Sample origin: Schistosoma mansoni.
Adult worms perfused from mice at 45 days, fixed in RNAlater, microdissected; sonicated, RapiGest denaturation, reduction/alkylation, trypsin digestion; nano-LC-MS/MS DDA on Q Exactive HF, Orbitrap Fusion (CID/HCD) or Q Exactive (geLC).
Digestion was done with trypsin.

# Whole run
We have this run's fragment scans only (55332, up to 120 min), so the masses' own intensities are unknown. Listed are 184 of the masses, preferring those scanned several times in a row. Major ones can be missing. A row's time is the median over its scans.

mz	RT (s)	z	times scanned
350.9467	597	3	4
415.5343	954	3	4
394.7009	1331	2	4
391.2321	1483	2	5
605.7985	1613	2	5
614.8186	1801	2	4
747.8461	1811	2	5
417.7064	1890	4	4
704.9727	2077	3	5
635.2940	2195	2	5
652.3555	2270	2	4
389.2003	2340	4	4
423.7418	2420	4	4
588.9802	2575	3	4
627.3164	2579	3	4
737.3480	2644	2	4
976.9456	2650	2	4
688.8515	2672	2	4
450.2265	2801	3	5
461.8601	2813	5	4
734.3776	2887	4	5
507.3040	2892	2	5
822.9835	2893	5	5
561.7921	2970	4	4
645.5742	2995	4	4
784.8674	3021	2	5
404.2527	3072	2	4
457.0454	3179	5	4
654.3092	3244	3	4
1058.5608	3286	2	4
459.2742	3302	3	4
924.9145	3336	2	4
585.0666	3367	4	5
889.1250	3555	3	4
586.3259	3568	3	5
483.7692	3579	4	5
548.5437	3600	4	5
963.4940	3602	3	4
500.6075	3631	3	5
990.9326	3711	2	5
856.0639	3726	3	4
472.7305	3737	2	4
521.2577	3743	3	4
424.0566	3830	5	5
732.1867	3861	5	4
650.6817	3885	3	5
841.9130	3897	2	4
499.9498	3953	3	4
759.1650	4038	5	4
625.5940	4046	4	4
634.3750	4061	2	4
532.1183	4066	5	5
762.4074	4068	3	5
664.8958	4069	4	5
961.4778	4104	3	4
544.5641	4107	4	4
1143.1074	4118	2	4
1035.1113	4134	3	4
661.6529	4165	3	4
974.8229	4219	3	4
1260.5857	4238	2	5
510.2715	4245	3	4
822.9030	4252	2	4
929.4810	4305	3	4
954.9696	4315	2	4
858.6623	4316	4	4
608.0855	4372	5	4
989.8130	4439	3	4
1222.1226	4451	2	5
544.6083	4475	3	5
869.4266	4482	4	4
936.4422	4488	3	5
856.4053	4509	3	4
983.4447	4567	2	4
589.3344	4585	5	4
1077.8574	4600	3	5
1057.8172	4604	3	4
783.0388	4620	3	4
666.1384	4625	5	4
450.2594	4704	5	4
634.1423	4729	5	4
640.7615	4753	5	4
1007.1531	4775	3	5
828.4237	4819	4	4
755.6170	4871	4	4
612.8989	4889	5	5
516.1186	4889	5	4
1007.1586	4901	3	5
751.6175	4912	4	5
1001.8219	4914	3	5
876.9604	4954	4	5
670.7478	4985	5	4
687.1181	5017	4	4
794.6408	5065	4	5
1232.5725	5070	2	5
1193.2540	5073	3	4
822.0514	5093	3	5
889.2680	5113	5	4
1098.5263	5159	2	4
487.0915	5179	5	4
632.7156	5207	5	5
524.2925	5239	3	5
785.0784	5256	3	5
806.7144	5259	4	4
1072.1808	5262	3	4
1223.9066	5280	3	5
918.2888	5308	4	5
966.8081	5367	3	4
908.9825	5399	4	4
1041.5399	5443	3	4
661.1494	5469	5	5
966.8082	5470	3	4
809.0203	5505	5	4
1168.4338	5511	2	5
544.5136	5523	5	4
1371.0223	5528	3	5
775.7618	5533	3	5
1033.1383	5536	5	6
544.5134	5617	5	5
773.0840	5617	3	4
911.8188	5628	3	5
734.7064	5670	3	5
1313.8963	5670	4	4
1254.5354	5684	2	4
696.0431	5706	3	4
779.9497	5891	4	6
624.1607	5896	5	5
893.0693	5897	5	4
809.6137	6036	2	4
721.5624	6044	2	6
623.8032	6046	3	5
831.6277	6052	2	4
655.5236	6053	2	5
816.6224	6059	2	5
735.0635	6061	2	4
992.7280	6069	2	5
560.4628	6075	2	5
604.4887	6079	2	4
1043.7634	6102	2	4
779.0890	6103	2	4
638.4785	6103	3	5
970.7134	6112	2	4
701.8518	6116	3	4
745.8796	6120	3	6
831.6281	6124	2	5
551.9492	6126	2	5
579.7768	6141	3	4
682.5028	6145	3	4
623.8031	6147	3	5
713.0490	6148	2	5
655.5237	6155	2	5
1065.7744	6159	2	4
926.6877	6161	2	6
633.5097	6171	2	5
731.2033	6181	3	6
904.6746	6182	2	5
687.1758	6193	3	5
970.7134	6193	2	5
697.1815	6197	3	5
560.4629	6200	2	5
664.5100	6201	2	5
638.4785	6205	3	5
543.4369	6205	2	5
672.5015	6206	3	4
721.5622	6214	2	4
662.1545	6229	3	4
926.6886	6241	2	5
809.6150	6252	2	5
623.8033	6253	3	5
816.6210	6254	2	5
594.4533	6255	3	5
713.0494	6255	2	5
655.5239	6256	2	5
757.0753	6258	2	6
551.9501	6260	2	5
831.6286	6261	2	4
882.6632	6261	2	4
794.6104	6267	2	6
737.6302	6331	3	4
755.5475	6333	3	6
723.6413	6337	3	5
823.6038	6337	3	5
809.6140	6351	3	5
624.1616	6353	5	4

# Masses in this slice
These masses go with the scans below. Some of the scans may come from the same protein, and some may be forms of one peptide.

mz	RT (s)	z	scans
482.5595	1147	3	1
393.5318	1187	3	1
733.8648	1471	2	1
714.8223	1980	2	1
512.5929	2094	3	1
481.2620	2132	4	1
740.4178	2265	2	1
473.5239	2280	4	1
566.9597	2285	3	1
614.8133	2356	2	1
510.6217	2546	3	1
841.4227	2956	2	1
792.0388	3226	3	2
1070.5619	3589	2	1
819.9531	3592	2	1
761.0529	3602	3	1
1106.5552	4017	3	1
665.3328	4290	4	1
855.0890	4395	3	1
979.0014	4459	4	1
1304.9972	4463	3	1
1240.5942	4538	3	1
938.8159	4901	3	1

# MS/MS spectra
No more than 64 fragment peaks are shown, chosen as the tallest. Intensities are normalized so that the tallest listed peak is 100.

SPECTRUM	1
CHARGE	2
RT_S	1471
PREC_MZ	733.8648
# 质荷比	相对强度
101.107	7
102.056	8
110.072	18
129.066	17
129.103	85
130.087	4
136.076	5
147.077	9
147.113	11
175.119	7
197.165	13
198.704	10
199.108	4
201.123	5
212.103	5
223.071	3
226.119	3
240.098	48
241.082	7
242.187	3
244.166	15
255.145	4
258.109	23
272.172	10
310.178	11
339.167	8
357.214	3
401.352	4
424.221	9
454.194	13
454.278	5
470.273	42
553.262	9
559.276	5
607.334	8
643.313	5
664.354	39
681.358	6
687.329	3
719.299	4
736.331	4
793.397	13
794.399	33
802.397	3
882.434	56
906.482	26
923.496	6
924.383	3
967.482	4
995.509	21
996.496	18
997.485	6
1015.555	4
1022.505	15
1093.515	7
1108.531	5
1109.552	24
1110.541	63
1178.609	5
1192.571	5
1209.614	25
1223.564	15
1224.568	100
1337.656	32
Hits:
1. EQVDISNKENYK: 90%
Fragment matches: y1 = 147.113 | y2 = 310.178 | y3 = 424.221 | y4 = 553.262 | y5 = 681.358 | y7 = 882.434 | y8 = 995.509 | y9 = 1110.541 | y10 = 1209.614 | y11 = 1337.656 | b2 = 258.109 | y1-H2O = 129.103 | y1-NH3 = 130.087 | y9-NH3 = 1093.515 | b2-H2O = 240.098 | b2-NH3 = 241.082 | b3-H2O = 339.167 | b4-H2O = 454.194 | a1 = 102.056 | Imm-K = 101.107 | Imm-Y = 136.076
Looks chimeric with: KIDSDLEGHPTPR, 2+, precursor 732.88. Ions: y1 = 175.119 | b2 = 242.187 | y2 = 272.172 | b3 = 357.214 | y4 = 470.273 | b5 = 559.276 | y5 = 607.334 | y6 = 664.354 | y7 = 793.397 | y8 = 906.482 | y11 = 1223.564

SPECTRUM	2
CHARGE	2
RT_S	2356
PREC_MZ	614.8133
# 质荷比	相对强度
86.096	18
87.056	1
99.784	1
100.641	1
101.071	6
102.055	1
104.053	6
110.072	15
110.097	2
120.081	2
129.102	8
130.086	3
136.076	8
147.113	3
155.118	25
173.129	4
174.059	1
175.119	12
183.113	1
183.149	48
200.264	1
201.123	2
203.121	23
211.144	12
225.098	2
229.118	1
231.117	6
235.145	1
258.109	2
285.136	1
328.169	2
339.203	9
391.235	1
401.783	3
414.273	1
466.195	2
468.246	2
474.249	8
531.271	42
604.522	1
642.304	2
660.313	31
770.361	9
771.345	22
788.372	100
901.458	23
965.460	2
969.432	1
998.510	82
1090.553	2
Hits:
1. VMPIQEGPAMR: 99%
Fragment matches: y1 = 175.119 | y4 = 474.249 | y5 = 531.271 | y6 = 660.313 | y7 = 788.372 | y8 = 901.458 | y9 = 998.510 | b2 = 231.117 | b3 = 328.169 | y6-H2O = 642.304 | y7-H2O = 770.361 | y7-NH3 = 771.345 | a2 = 203.121 | internal PI-CO = 183.149 | internal PI = 211.144 | internal QE = 258.109 | internal PIQ = 339.203 | internal PIQE = 468.246 | Imm-L/I = 86.096 | Imm-Q = 101.071 | Imm-E = 102.055 | Imm-M = 104.053

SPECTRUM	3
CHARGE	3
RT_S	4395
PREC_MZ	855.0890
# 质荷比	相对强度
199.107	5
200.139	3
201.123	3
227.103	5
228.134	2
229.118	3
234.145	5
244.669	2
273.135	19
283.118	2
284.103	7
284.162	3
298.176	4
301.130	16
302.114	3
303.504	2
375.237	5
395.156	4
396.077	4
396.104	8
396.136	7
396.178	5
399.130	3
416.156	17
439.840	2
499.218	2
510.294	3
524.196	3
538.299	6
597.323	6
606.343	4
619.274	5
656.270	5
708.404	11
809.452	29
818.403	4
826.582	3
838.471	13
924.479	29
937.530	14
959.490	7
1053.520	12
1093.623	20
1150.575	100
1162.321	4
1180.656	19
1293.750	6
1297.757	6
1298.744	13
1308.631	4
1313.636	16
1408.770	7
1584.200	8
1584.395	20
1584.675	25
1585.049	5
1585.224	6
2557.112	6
Hits:
1. SDGYTILNISSVYPEDTGIYTVR: 90%
Fragment matches: y3 = 375.237 | y4 = 538.299 | y6 = 708.404 | y7 = 809.452 | y8 = 924.479 | y9 = 1053.520 | y10 = 1150.575 | y11 = 1313.636 | b5 = 524.196 | b6-H2O = 619.274 | b9-H2O = 959.490

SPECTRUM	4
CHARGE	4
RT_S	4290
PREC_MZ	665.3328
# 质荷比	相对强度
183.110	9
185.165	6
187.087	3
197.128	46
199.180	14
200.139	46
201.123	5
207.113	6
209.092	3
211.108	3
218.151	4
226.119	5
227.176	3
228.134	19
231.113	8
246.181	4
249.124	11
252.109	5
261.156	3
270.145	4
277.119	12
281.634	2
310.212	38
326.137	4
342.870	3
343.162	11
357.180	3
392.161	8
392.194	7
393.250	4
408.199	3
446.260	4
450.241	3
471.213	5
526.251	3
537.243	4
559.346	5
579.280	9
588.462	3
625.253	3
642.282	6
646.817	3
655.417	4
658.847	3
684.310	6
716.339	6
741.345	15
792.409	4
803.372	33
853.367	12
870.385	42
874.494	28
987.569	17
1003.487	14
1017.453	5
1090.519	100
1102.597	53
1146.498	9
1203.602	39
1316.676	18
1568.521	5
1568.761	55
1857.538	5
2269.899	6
Hits:
1. WFHNGVEFEPVLISSLSHEMTAK: 99%
Fragment matches: y2 = 218.151 | y4 = 450.241 | y5 = 579.280 | y6 = 716.339 | y7 = 803.372 | y9 = 1003.487 | y10 = 1090.519 | y11 = 1203.602 | y12 = 1316.676 | y12(2+) = 658.847 | b3 = 471.213 | b5 = 642.282 | b6 = 741.345 | b7 = 870.385 | b8 = 1017.453 | b9 = 1146.498 | y2-H2O = 200.139 | y2-NH3 = 201.123 | b5-NH3 = 625.253 | b7-NH3 = 853.367 | internal PV = 197.128 | internal LI-CO = 199.180 | internal LI = 227.176 | internal EF-CO = 249.124 | internal HN = 252.109 | internal EF = 277.119 | internal PVL = 310.212 | internal HNGV = 408.199
Looks chimeric with: NLDLDSIIAEVK, 2+, precursor 665.37. Ions: b2 = 228.134 | y2 = 246.181 | b3 = 343.162 | y4 = 446.260 | y5 = 559.346 | y9 = 987.569 | y10 = 1102.597

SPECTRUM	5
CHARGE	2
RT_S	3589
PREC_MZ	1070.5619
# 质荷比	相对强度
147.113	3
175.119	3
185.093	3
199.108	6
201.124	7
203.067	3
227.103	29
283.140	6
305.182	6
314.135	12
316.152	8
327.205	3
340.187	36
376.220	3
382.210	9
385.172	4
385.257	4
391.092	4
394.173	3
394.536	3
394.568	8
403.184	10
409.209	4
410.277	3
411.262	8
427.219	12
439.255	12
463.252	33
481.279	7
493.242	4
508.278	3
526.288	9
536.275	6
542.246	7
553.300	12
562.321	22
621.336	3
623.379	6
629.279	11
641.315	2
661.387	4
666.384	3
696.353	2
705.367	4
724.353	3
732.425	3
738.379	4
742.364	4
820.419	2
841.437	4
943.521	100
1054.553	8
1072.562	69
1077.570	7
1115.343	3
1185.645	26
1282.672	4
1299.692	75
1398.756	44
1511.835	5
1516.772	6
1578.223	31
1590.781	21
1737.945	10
Hits:
1. SDISPELVNIEPNAVVSASAK: 99%
Fragment matches: y1 = 147.113 | y3 = 305.182 | y4 = 376.220 | y5 = 463.252 | y6 = 562.321 | y7 = 661.387 | y8 = 732.425 | y10 = 943.521 | y11 = 1072.562 | y12 = 1185.645 | y13 = 1299.692 | y14 = 1398.756 | y15 = 1511.835 | y17 = 1737.945 | b2 = 203.067 | b3 = 316.152 | b4 = 403.184 | b6 = 629.279 | b7 = 742.364 | b8 = 841.437 | y2-NH3 = 201.124 | y11-H2O = 1054.553 | y13-NH3 = 1282.672 | b4-H2O = 385.172 | b7-H2O = 724.353 | internal SP = 185.093 | internal PE-CO = 199.108 | internal PE = 227.103 | internal PNA = 283.140 | internal SPE = 314.135 | internal LVN = 327.205 | internal PEL = 340.187 | internal PNAV = 382.210 | internal ISPE = 427.219 | internal PELV = 439.255 | internal PNAVV = 481.279 | internal PELVN = 553.300 | internal PELVNI = 666.384

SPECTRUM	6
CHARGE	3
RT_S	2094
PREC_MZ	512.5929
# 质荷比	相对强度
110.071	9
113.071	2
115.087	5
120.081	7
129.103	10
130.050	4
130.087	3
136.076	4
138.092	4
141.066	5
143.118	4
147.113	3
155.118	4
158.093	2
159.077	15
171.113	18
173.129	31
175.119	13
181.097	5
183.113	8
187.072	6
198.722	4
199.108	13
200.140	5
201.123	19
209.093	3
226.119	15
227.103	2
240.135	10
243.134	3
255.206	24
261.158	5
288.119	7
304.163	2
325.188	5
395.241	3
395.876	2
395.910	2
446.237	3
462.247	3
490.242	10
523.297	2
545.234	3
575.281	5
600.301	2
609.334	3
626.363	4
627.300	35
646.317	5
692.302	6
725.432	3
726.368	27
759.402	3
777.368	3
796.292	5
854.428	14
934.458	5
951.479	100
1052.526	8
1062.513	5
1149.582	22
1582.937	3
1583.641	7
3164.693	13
Hits:
1. VTGEPTPQVHWER: 99%
Fragment matches: y1 = 175.119 | y2 = 304.163 | y3 = 490.242 | y4 = 627.300 | y5 = 726.368 | y6 = 854.428 | y7 = 951.479 | y8 = 1052.526 | y9 = 1149.582 | b2 = 201.123 | y1-NH3 = 158.093 | y7-NH3 = 934.458 | b2-H2O = 183.113 | b3-H2O = 240.135 | a2 = 173.129 | internal TG-H2O = 141.066 | internal TG = 159.077 | internal PT-CO = 171.113 | internal PT-H2O = 181.097 | internal GE = 187.072 | internal PT = 199.108 | internal EP-H2O = 209.093 | internal PQ = 226.119 | internal EP = 227.103 | internal TGE = 288.119 | internal PQV = 325.188 | internal PQVH = 462.247 | internal PQVHWE = 777.368 | Imm-H = 110.071

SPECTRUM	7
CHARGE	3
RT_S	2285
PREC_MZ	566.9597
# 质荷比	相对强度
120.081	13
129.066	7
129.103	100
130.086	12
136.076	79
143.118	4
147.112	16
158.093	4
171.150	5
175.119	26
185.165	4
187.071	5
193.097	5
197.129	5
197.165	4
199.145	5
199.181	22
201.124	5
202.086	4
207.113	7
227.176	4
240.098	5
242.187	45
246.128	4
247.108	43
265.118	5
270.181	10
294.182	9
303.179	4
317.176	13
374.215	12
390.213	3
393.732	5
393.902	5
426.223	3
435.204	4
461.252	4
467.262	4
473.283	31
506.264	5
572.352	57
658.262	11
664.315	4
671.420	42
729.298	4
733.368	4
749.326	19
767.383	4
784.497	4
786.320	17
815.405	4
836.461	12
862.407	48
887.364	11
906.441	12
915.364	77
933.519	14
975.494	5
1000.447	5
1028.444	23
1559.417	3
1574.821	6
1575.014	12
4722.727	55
Hits:
1. C[Carbamidomethyl]RPEDAGEIVVVAQR: 99%
Fragment matches: y1 = 175.119 | y2 = 303.179 | y3 = 374.215 | y4 = 473.283 | y5 = 572.352 | y6 = 671.420 | y7 = 784.497 | b5 = 658.262 | b6 = 729.298 | b7 = 786.320 | b8 = 915.364 | b9 = 1028.444 | y1-NH3 = 158.093 | a8 = 887.364 | a9 = 1000.447 | internal VVA = 270.181

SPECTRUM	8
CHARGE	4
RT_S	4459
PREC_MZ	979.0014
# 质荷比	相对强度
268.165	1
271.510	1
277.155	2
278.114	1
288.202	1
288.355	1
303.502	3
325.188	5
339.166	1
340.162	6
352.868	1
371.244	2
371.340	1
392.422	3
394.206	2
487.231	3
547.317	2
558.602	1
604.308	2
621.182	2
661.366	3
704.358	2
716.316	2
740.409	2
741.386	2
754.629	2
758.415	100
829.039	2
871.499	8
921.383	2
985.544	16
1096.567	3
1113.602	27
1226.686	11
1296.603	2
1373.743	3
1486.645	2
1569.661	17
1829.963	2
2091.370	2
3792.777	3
Hits:
1. GLPLNSLNWYHNGMIVYNNPNQFIQNIPNTGITR: 90%
Fragment matches: y5 = 547.317 | y6 = 661.366 | y7 = 758.415 | y8 = 871.499 | y9 = 985.544 | y10 = 1113.602 | y11 = 1226.686 | y12 = 1373.743 | b3 = 268.165 | y3-H2O = 371.244 | y7-H2O = 740.409 | y7-NH3 = 741.386 | y10-NH3 = 1096.567 | internal YN = 278.114 | internal PLN = 325.188 | internal PNQ = 340.162 | internal PNQF = 487.231

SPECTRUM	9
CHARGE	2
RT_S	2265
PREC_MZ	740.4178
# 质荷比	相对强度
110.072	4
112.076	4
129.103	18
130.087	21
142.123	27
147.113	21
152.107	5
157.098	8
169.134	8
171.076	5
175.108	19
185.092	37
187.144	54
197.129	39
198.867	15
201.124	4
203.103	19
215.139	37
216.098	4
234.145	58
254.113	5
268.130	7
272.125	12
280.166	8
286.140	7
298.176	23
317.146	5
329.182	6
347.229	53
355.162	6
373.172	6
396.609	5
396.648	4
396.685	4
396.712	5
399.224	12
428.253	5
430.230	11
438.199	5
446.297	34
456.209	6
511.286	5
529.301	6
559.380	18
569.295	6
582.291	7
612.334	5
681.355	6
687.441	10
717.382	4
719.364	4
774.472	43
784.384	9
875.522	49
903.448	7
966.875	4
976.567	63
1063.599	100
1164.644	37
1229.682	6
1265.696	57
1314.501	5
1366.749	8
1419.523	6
Hits:
1. ITTTSTTSQLVISK: 99%
Fragment matches: y1 = 147.113 | y2 = 234.145 | y3 = 347.229 | y4 = 446.297 | y5 = 559.380 | y6 = 687.441 | y7 = 774.472 | y8 = 875.522 | y9 = 976.567 | y10 = 1063.599 | y11 = 1164.644 | y12 = 1265.696 | y13 = 1366.749 | b2 = 215.139 | y1-H2O = 129.103 | y1-NH3 = 130.087 | b2-H2O = 197.129 | b3-H2O = 298.176 | b4-H2O = 399.224 | b9-H2O = 903.448 | a2 = 187.144 | internal TT-CO = 175.108 | internal TT-H2O = 185.092 | internal IS = 201.124 | internal TT = 203.103 | internal SQ = 216.098 | internal TSQ = 317.146 | internal SQL = 329.182 | internal SQLV = 428.253 | internal TSQL = 430.230

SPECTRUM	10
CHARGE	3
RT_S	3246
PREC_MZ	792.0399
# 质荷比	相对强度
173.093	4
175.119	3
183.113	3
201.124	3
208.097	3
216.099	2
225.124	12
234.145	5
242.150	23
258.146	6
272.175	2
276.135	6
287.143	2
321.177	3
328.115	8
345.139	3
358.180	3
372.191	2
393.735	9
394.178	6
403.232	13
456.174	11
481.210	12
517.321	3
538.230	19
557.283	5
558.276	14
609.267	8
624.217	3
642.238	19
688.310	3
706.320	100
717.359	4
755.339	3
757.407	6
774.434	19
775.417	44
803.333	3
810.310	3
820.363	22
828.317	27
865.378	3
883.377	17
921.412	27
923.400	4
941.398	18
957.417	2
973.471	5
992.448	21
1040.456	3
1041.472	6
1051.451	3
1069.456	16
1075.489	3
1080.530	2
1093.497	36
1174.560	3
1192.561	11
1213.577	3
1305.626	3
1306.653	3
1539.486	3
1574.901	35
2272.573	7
Hits:
1. IQPDDQGEWIVTATNPAGSC[Carbamidomethyl]SK: 99%
Fragment matches: y2 = 234.145 | y3 = 394.178 | y4 = 481.210 | y5 = 538.230 | y6 = 609.267 | y7 = 706.320 | y8 = 820.363 | y9 = 921.412 | y10 = 992.448 | y11 = 1093.497 | y12 = 1192.561 | b2 = 242.150 | b8 = 883.377 | b9 = 1069.456 | y7-H2O = 688.310 | y8-NH3 = 803.333 | y11-H2O = 1075.489 | y12-H2O = 1174.560 | b2-NH3 = 225.124 | b8-H2O = 865.378 | b9-H2O = 1051.451 | a9 = 1041.472 | internal TA = 173.093 | internal VT-H2O = 183.113 | internal VT = 201.124 | internal TN = 216.099 | internal PDD = 328.115 | internal QPDD = 456.174 | internal PDDQGE = 642.238

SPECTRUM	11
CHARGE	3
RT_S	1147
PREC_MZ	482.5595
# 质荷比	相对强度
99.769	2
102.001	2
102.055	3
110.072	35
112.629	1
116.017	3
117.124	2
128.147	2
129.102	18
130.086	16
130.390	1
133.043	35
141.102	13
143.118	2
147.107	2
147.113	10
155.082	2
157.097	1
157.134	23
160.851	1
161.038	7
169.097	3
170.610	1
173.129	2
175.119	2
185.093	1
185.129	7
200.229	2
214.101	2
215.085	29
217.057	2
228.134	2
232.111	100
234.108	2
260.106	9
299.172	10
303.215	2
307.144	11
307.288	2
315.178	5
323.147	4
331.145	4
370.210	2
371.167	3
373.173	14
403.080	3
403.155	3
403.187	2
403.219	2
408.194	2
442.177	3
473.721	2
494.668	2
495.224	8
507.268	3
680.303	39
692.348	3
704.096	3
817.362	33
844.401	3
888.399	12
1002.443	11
Hits:
1. C[Carbamidomethyl]VAINAHGQSTC[Carbamidomethyl]K: 99%
Fragment matches: y1 = 147.113 | y2 = 307.144 | y3 = 408.194 | y4 = 495.224 | y6 = 680.303 | y7 = 817.362 | y8 = 888.399 | y9 = 1002.443 | b2 = 260.106 | b3 = 331.145 | y1-H2O = 129.102 | y1-NH3 = 130.086 | a1 = 133.043 | a2 = 232.111 | internal AI-CO = 157.134 | internal AI = 185.129 | internal IN = 228.134 | internal AIN = 299.172 | internal NAH = 323.147 | internal AINA = 370.210 | Imm-H = 110.072

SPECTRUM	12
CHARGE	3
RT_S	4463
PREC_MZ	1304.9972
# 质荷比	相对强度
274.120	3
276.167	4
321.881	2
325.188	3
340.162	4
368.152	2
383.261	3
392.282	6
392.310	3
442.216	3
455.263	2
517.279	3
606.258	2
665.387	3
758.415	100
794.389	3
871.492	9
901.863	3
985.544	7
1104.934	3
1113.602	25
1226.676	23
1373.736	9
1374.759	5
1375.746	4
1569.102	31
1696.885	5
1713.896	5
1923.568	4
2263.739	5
Same neutral mass as scan 8, at another charge and at about the same time. Recurring here: that scan's y7, y8, y9, y10 and y11.
Hits:
1. GLPLNSLNWYHNGMIVYNNPNQFIQNIPNTGITR: 60%
Fragment matches: y2 = 276.167 | y7 = 758.415 | y8 = 871.492 | y9 = 985.544 | y10 = 1113.602 | y11 = 1226.676 | internal PLN = 325.188 | internal PNQ = 340.162 | internal QFIQ = 517.279

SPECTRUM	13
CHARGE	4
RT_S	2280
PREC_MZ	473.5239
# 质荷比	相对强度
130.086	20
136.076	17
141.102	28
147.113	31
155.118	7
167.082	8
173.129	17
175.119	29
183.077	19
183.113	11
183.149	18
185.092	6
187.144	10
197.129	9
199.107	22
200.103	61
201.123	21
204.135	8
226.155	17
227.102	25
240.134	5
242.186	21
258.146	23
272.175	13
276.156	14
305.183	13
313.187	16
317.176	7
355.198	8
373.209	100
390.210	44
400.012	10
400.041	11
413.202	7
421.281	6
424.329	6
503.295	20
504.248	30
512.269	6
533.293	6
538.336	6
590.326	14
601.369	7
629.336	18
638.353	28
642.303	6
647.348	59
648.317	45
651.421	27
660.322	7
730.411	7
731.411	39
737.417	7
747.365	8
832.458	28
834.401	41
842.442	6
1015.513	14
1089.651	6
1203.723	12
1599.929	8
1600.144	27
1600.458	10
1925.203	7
Hits:
1. AQLKPIPKPSVEVMPEK: 99%
Fragment matches: y1 = 147.113 | y2 = 276.156 | y3 = 373.209 | y4 = 504.248 | y9 = 1015.513 | b2 = 200.103 | b3 = 313.187 | b5 = 538.336 | b6 = 651.421 | y1-NH3 = 130.086 | y2-H2O = 258.146 | y3-H2O = 355.198 | b2-NH3 = 183.077 | internal PSVE = 413.202 | internal PSVEV = 512.269 | internal PKPSVE = 638.353

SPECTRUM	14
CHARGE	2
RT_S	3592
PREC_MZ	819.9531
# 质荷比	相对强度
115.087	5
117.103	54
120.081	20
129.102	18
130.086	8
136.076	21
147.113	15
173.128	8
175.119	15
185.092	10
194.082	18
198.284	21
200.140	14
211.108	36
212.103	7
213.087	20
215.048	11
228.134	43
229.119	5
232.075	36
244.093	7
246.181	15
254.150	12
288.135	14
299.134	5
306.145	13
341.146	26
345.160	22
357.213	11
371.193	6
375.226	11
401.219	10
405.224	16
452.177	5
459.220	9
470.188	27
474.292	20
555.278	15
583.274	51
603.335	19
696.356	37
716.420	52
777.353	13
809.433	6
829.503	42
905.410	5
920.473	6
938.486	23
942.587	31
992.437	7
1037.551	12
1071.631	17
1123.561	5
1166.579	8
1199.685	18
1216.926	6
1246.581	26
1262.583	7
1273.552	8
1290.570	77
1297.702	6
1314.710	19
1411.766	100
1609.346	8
Hits:
1. VQPDQELILEVEVK: 99%
Fragment matches: y1 = 147.113 | y2 = 246.181 | y3 = 375.226 | y4 = 474.292 | y5 = 603.335 | y6 = 716.420 | y7 = 829.503 | y8 = 942.587 | y9 = 1071.631 | y10 = 1199.685 | y11 = 1314.710 | y12 = 1411.766 | b2 = 228.134 | y1-H2O = 129.102 | y1-NH3 = 130.086 | y3-H2O = 357.213 | b2-NH3 = 211.108 | a2 = 200.140 | internal QPD = 341.146 | internal QEL = 371.193 | internal PDQE = 470.188 | internal PDQEL = 583.274 | internal PDQELI = 696.356

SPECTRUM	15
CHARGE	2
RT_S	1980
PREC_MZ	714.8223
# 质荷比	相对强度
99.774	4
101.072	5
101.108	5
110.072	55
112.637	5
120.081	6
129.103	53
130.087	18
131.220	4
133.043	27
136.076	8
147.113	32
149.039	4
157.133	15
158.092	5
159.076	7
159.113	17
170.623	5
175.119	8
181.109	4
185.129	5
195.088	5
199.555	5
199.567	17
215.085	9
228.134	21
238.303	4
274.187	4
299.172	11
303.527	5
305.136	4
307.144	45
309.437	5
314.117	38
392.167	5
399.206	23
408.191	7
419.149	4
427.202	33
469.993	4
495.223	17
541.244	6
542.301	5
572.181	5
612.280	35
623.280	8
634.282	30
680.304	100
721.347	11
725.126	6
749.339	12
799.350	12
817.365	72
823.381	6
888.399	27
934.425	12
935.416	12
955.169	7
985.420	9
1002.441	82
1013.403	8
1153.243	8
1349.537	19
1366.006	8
Relative to scan 11, this peptide measures about 17.03 Da lighter. Recurring here: that scan's y1, y2, y3, y4, y6, y7, y8 and y9. Shifted by that mass: scan 11's b3 to 314.117.
Hits:
1. C[Pyro-carbamidomethyl]VAINAHGQSTC[Carbamidomethyl]K: 70%
Fragment matches: y1 = 147.113 | y2 = 307.144 | y3 = 408.191 | y4 = 495.223 | y5 = 623.280 | y6 = 680.304 | y7 = 817.365 | y8 = 888.399 | y9 = 1002.441 | b3 = 314.117 | b4 = 427.202 | b5 = 541.244 | b6 = 612.280 | b7 = 749.339 | b9 = 934.425 | y1-H2O = 129.103 | y1-NH3 = 130.087 | y7-H2O = 799.350 | y9-NH3 = 985.420 | a2 = 215.085 | a4 = 399.206 | a7 = 721.347 | internal AI-CO = 157.133 | internal AI = 185.129 | internal HG = 195.088 | internal IN = 228.134 | internal AIN = 299.172 | Imm-Q = 101.072 | Imm-K = 101.108 | Imm-H = 110.072 | Imm-C(cam) = 133.043

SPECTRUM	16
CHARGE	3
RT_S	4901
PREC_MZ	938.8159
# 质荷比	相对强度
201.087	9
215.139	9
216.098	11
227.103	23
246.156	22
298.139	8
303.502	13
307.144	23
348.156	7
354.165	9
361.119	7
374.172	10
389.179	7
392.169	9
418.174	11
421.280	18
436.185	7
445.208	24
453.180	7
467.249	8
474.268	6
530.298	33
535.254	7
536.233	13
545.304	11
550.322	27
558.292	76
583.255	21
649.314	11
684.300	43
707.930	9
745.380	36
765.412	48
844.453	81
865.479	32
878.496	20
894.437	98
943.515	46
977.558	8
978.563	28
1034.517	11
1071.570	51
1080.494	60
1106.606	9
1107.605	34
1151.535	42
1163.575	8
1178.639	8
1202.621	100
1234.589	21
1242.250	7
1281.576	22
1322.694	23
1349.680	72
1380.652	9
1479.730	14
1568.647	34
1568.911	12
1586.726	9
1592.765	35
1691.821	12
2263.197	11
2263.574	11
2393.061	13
Hits:
1. APEFIPPLIESQIVEAGEPITFEC[Carbamidomethyl]K: 99%
Fragment matches: y2 = 307.144 | y3 = 436.185 | y4 = 583.255 | y5 = 684.300 | y7 = 894.437 | y9 = 1080.494 | y10 = 1151.535 | b3 = 298.139 | b4 = 445.208 | b5 = 558.292 | b8 = 865.479 | b9 = 978.563 | b10 = 1107.605 | b12 = 1322.694 | y3-H2O = 418.174 | a5 = 530.298 | internal PEF = 374.172 | internal IPPL = 421.280 | internal PPLIE = 550.322

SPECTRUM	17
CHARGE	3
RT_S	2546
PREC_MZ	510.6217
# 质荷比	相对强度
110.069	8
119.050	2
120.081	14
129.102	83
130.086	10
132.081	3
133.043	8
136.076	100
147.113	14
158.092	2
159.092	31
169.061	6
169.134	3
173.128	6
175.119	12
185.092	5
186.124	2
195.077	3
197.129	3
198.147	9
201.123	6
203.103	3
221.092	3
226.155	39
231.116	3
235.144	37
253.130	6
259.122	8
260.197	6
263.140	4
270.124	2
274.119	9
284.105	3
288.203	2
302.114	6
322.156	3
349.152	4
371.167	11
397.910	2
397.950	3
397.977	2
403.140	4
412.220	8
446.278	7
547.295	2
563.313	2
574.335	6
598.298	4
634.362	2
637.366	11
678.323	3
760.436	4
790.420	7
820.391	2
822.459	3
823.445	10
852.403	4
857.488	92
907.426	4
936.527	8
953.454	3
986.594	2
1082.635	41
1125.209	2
Hits:
1. VYGQPKPSVQWLK: 99%
Fragment matches: y1 = 147.113 | y2 = 260.197 | y3 = 446.278 | y4 = 574.335 | y6 = 760.436 | y7 = 857.488 | y9 = 1082.635 | y11(2+) = 634.362 | b2 = 263.140 | y1-H2O = 129.102 | y1-NH3 = 130.086 | a2 = 235.144 | internal PS = 185.092 | internal YG = 221.092 | internal PK = 226.155 | internal YGQ = 349.152 | internal PSVQ = 412.220 | internal PSVQW = 598.298 | internal PKPSVQ = 637.366 | Imm-Y = 136.076 | Imm-W = 159.092

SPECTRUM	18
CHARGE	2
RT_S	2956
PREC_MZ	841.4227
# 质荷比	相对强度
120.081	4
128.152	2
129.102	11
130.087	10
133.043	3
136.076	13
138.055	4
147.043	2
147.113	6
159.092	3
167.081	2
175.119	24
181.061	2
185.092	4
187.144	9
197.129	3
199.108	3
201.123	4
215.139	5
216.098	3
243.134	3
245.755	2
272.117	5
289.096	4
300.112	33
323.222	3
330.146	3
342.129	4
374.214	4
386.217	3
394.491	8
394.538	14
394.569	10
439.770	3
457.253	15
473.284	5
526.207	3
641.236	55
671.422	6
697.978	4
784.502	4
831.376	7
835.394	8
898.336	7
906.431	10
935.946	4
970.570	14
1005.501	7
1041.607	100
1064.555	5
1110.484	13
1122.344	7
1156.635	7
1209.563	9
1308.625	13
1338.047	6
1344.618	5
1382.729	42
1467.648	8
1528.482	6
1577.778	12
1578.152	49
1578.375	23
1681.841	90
Relative to scan 7, the neutral mass is about 17.03 Da lighter. The peaks in common include that scan's y1, y3, y4, y6 and y7. Shifted by that mass: scan 7's b5 to 641.236, b8 to 898.336.
Hits:
1. C[Pyro-carbamidomethyl]RPEDAGEIVVVAQR: 75%
Fragment matches: y1 = 175.119 | y3 = 374.214 | y4 = 473.284 | y6 = 671.422 | y7 = 784.502 | y9 = 970.570 | y10 = 1041.607 | y11 = 1156.635 | y13 = 1382.729 | b2 = 300.112 | b4 = 526.207 | b5 = 641.236 | b8 = 898.336 | b10 = 1110.484 | b11 = 1209.563 | b12 = 1308.625 | a2 = 272.117 | parent = 1681.841 | internal EI-CO = 215.139 | internal EI = 243.134 | internal PED = 342.129

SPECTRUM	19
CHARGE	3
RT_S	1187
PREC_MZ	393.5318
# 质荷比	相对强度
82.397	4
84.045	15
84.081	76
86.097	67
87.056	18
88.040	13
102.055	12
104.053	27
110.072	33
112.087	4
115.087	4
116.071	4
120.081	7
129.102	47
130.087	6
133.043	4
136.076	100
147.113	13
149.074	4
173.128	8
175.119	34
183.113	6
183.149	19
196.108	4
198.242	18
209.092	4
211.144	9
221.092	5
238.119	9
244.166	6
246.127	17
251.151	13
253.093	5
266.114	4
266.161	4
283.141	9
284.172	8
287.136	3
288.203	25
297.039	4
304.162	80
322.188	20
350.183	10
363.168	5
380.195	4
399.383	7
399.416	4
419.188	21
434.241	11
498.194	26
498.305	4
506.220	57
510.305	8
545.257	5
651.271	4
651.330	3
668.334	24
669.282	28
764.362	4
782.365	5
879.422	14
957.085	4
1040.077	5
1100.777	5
Hits:
1. NGKPLYSDER: 99%
Fragment matches: y1 = 175.119 | y2 = 304.162 | y3 = 419.188 | y4 = 506.220 | y5 = 669.282 | y6 = 782.365 | y7 = 879.422 | b5 = 510.305 | y2-NH3 = 287.136 | y5-H2O = 651.271 | y6-H2O = 764.362 | b3-NH3 = 283.141 | b4-NH3 = 380.195 | a1 = 87.056 | internal PL-CO = 183.149 | internal PL = 211.144 | Imm-E-H2O = 84.045 | Imm-K-NH3 = 84.081 | Imm-L/I = 86.097 | Imm-D = 88.040 | Imm-E = 102.055 | Imm-R-NH3 = 112.087 | Imm-Y = 136.076

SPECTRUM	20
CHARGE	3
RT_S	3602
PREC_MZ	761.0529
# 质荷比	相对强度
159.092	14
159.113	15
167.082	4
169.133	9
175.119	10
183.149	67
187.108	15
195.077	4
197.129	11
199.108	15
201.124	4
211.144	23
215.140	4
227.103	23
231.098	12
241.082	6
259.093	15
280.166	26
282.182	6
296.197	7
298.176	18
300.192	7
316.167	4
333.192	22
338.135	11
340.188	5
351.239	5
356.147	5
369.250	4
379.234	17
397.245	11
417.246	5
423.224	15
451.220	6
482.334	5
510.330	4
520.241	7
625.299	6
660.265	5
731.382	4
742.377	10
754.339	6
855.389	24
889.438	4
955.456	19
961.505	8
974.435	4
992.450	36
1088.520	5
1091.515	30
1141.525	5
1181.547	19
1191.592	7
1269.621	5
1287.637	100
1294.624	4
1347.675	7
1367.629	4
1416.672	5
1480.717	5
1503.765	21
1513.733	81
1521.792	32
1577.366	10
Hits:
1. EEPISVLPEPVVHTEYEWK: 99%
Fragment matches: y2 = 333.192 | y4 = 625.299 | y5 = 754.339 | y6 = 855.389 | y7 = 992.450 | y8 = 1091.515 | y10 = 1287.637 | y11 = 1416.672 | y12 = 1513.733 | b2 = 259.093 | b3 = 356.147 | y2-NH3 = 316.167 | y7-H2O = 974.435 | y10-H2O = 1269.621 | b2-H2O = 241.082 | b3-H2O = 338.135 | b4-H2O = 451.220 | a2 = 231.098 | internal SV-CO = 159.113 | internal PV-CO = 169.133 | internal PI-CO = 183.149 | internal SV = 187.108 | internal PV = 197.129 | internal EP-CO = 199.108 | internal IS = 201.124 | internal PI = 211.144 | internal EP = 227.103 | internal PIS-H2O = 280.166 | internal ISV-H2O = 282.182 | internal PVV = 296.197 | internal PIS = 298.176 | internal ISV = 300.192 | internal EPI = 340.188 | internal PISV = 397.245 | internal PEPV = 423.224 | internal PISVL = 510.330 | Imm-W = 159.092

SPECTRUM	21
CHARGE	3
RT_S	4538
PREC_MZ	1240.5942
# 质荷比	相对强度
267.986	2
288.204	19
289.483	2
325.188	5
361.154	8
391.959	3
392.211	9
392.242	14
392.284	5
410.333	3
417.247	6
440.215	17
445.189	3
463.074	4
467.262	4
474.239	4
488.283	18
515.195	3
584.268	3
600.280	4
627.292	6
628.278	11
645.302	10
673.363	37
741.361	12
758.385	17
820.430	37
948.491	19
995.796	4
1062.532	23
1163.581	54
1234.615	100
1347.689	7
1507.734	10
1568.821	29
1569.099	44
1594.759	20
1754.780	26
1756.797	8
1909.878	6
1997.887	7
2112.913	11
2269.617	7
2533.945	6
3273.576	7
Hits:
1. ANVC[Carbamidomethyl]SLILDTPVPNIDSGVC[Carbamidomethyl]SC[Carbamidomethyl]IATNQFGQAELR: 90%
Fragment matches: y2 = 288.204 | y3 = 417.247 | y4 = 488.283 | y6 = 673.363 | y7 = 820.430 | y8 = 948.491 | y9 = 1062.532 | y10 = 1163.581 | y11 = 1234.615 | y12 = 1347.689 | y13 = 1507.734 | y14 = 1594.759 | y15 = 1754.780 | b4 = 445.189 | b6 = 645.302 | b7 = 758.385 | b5-NH3 = 515.195 | b6-H2O = 627.292 | b6-NH3 = 628.278 | b7-NH3 = 741.361 | internal PNI = 325.188 | internal C[Carbamidomethyl]SL = 361.154 | internal PNID = 440.215 | internal C[Carbamidomethyl]SLI = 474.239 | internal PNIDSG = 584.268

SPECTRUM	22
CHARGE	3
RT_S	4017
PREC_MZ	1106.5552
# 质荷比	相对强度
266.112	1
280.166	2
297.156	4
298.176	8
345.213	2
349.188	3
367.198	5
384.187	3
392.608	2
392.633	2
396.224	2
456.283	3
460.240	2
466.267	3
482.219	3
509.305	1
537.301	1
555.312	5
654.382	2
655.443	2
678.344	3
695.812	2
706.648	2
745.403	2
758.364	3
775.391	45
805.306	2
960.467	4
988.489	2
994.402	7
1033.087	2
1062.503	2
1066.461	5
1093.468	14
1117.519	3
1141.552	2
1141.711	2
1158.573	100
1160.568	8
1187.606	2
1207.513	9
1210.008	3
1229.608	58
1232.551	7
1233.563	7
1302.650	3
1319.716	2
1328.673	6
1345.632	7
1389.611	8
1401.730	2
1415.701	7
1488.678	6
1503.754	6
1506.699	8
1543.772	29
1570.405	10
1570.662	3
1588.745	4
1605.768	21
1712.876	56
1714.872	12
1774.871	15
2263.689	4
Hits:
1. NPAGEDHC[Carbamidomethyl]IVNLSVVPLSSVAPTGQPPVFC[Carbamidomethyl]R: 90%
Fragment matches: y3 = 482.219 | y5 = 678.344 | y6 = 775.391 | y8 = 960.467 | y10 = 1158.573 | y11 = 1229.608 | y12 = 1328.673 | y13 = 1415.701 | y16 = 1712.876 | b9 = 994.402 | b10 = 1093.468 | b11 = 1207.513 | b14 = 1506.699 | b15 = 1605.768 | y6-NH3 = 758.364 | y10-NH3 = 1141.552 | b3-NH3 = 266.112 | b13-H2O = 1389.611 | b13-NH3(2+) = 695.812 | b14-H2O = 1488.678 | b15-NH3 = 1588.745 | internal PLS-H2O = 280.166 | internal PLS = 298.176 | internal PTGQ = 384.187 | internal PLSSVA = 555.312

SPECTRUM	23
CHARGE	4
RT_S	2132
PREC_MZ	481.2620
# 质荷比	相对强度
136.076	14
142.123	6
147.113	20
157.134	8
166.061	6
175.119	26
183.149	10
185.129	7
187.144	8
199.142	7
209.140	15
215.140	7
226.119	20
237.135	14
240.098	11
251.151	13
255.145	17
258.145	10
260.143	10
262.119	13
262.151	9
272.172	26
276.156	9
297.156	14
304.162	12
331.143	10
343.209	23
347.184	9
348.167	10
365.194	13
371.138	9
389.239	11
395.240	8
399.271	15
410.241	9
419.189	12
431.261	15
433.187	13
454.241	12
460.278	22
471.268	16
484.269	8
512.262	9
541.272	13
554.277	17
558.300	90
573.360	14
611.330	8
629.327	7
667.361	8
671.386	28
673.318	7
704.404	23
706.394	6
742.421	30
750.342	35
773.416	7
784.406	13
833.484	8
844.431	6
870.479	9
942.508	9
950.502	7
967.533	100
Hits:
1. FNIHVESKPQAISQAPR: 99%
Fragment matches: y1 = 175.119 | y2 = 272.172 | y3 = 343.209 | y4 = 471.268 | y5 = 558.300 | y6 = 671.386 | y7 = 742.421 | y8 = 870.479 | y9 = 967.533 | y9(2+) = 484.269 | b2 = 262.119 | b4 = 512.262 | b5 = 611.330 | y2-NH3 = 255.145 | y4-NH3 = 454.241 | y5-NH3 = 541.272 | y9-NH3 = 950.502 | internal AI-CO = 157.134 | internal AI = 185.129 | internal HV-CO = 209.140 | internal PQ = 226.119 | internal HV = 237.135 | internal IH = 251.151 | internal PQA = 297.156 | internal NIH = 365.194 | internal PQAI = 410.241

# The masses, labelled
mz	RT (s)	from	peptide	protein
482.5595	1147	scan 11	C[Carbamidomethyl]VAINAHGQSTC[Carbamidomethyl]K	Nesprin-1 (A0A5K4FED1)
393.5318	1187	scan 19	NGKPLYSDER	Nesprin-1 (A0A5K4FED1)
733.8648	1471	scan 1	EQVDISNKENYK	Nesprin-1 (A0A5K4FED1)
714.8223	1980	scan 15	C[Pyro-carbamidomethyl]VAINAHGQSTC[Carbamidomethyl]K (uncertain)	Nesprin-1 (A0A5K4FED1), if the peptide is right
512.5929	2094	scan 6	VTGEPTPQVHWER	Nesprin-1 (A0A5K4FED1)
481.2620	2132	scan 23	FNIHVESKPQAISQAPR	Nesprin-1 (A0A5K4FED1)
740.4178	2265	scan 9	ITTTSTTSQLVISK	Nesprin-1 (A0A5K4FED1)
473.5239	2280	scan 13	AQLKPIPKPSVEVMPEK	Nesprin-1 (A0A5K4FED1)
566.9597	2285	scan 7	C[Carbamidomethyl]RPEDAGEIVVVAQR	Nesprin-1 (A0A5K4FED1)
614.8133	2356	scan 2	VMPIQEGPAMR	Nesprin-1 (A0A5K4FED1)
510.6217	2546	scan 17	VYGQPKPSVQWLK	Nesprin-1 (A0A5K4FED1)
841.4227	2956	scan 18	C[Pyro-carbamidomethyl]RPEDAGEIVVVAQR (uncertain)	Nesprin-1 (A0A5K4FED1), if the peptide is right
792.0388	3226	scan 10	IQPDDQGEWIVTATNPAGSC[Carbamidomethyl]SK	Nesprin-1 (A0A5K4FED1)
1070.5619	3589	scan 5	SDISPELVNIEPNAVVSASAK	Nesprin-1 (A0A5K4FED1)
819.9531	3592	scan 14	VQPDQELILEVEVK	Nesprin-1 (A0A5K4FED1)
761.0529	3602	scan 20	EEPISVLPEPVVHTEYEWK	Nesprin-1 (A0A5K4FED1)
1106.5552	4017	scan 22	NPAGEDHC[Carbamidomethyl]IVNLSVVPLSSVAPTGQPPVFC[Carbamidomethyl]R	Nesprin-1 (A0A5K4FED1)
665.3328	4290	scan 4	WFHNGVEFEPVLISSLSHEMTAK	Nesprin-1 (A0A5K4FED1)
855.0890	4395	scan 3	SDGYTILNISSVYPEDTGIYTVR	Nesprin-1 (A0A5K4FED1)
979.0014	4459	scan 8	GLPLNSLNWYHNGMIVYNNPNQFIQNIPNTGITR	Nesprin-1 (A0A5K4FED1)
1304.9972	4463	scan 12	GLPLNSLNWYHNGMIVYNNPNQFIQNIPNTGITR (uncertain)	Nesprin-1 (A0A5K4FED1), if the peptide is right
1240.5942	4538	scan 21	ANVC[Carbamidomethyl]SLILDTPVPNIDSGVC[Carbamidomethyl]SC[Carbamidomethyl]IATNQFGQAELR	Nesprin-1 (A0A5K4FED1)
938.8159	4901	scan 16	APEFIPPLIESQIVEAGEPITFEC[Carbamidomethyl]K	Nesprin-1 (A0A5K4FED1)

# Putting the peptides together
- Scans 1, 2, 3, 4, 5, 6, 7, 8, 9, 10, 11, 13, 14, 16, 17, 19, 20, 21, 22 and 23: 20 peptides of Nesprin-1 (A0A5K4FED1). These scans cover residues 2773-2820, 2826-2847, 2854-2872, 2925-2947, 2979-3009, 3073-3123, 3319-3354, 3365-3392, 3430-3455, 3492-3529, 3568-3580, 3647-3669 and 3827-3849 of its 5676 residues. Scans 12, 15 and 18 may belong here too.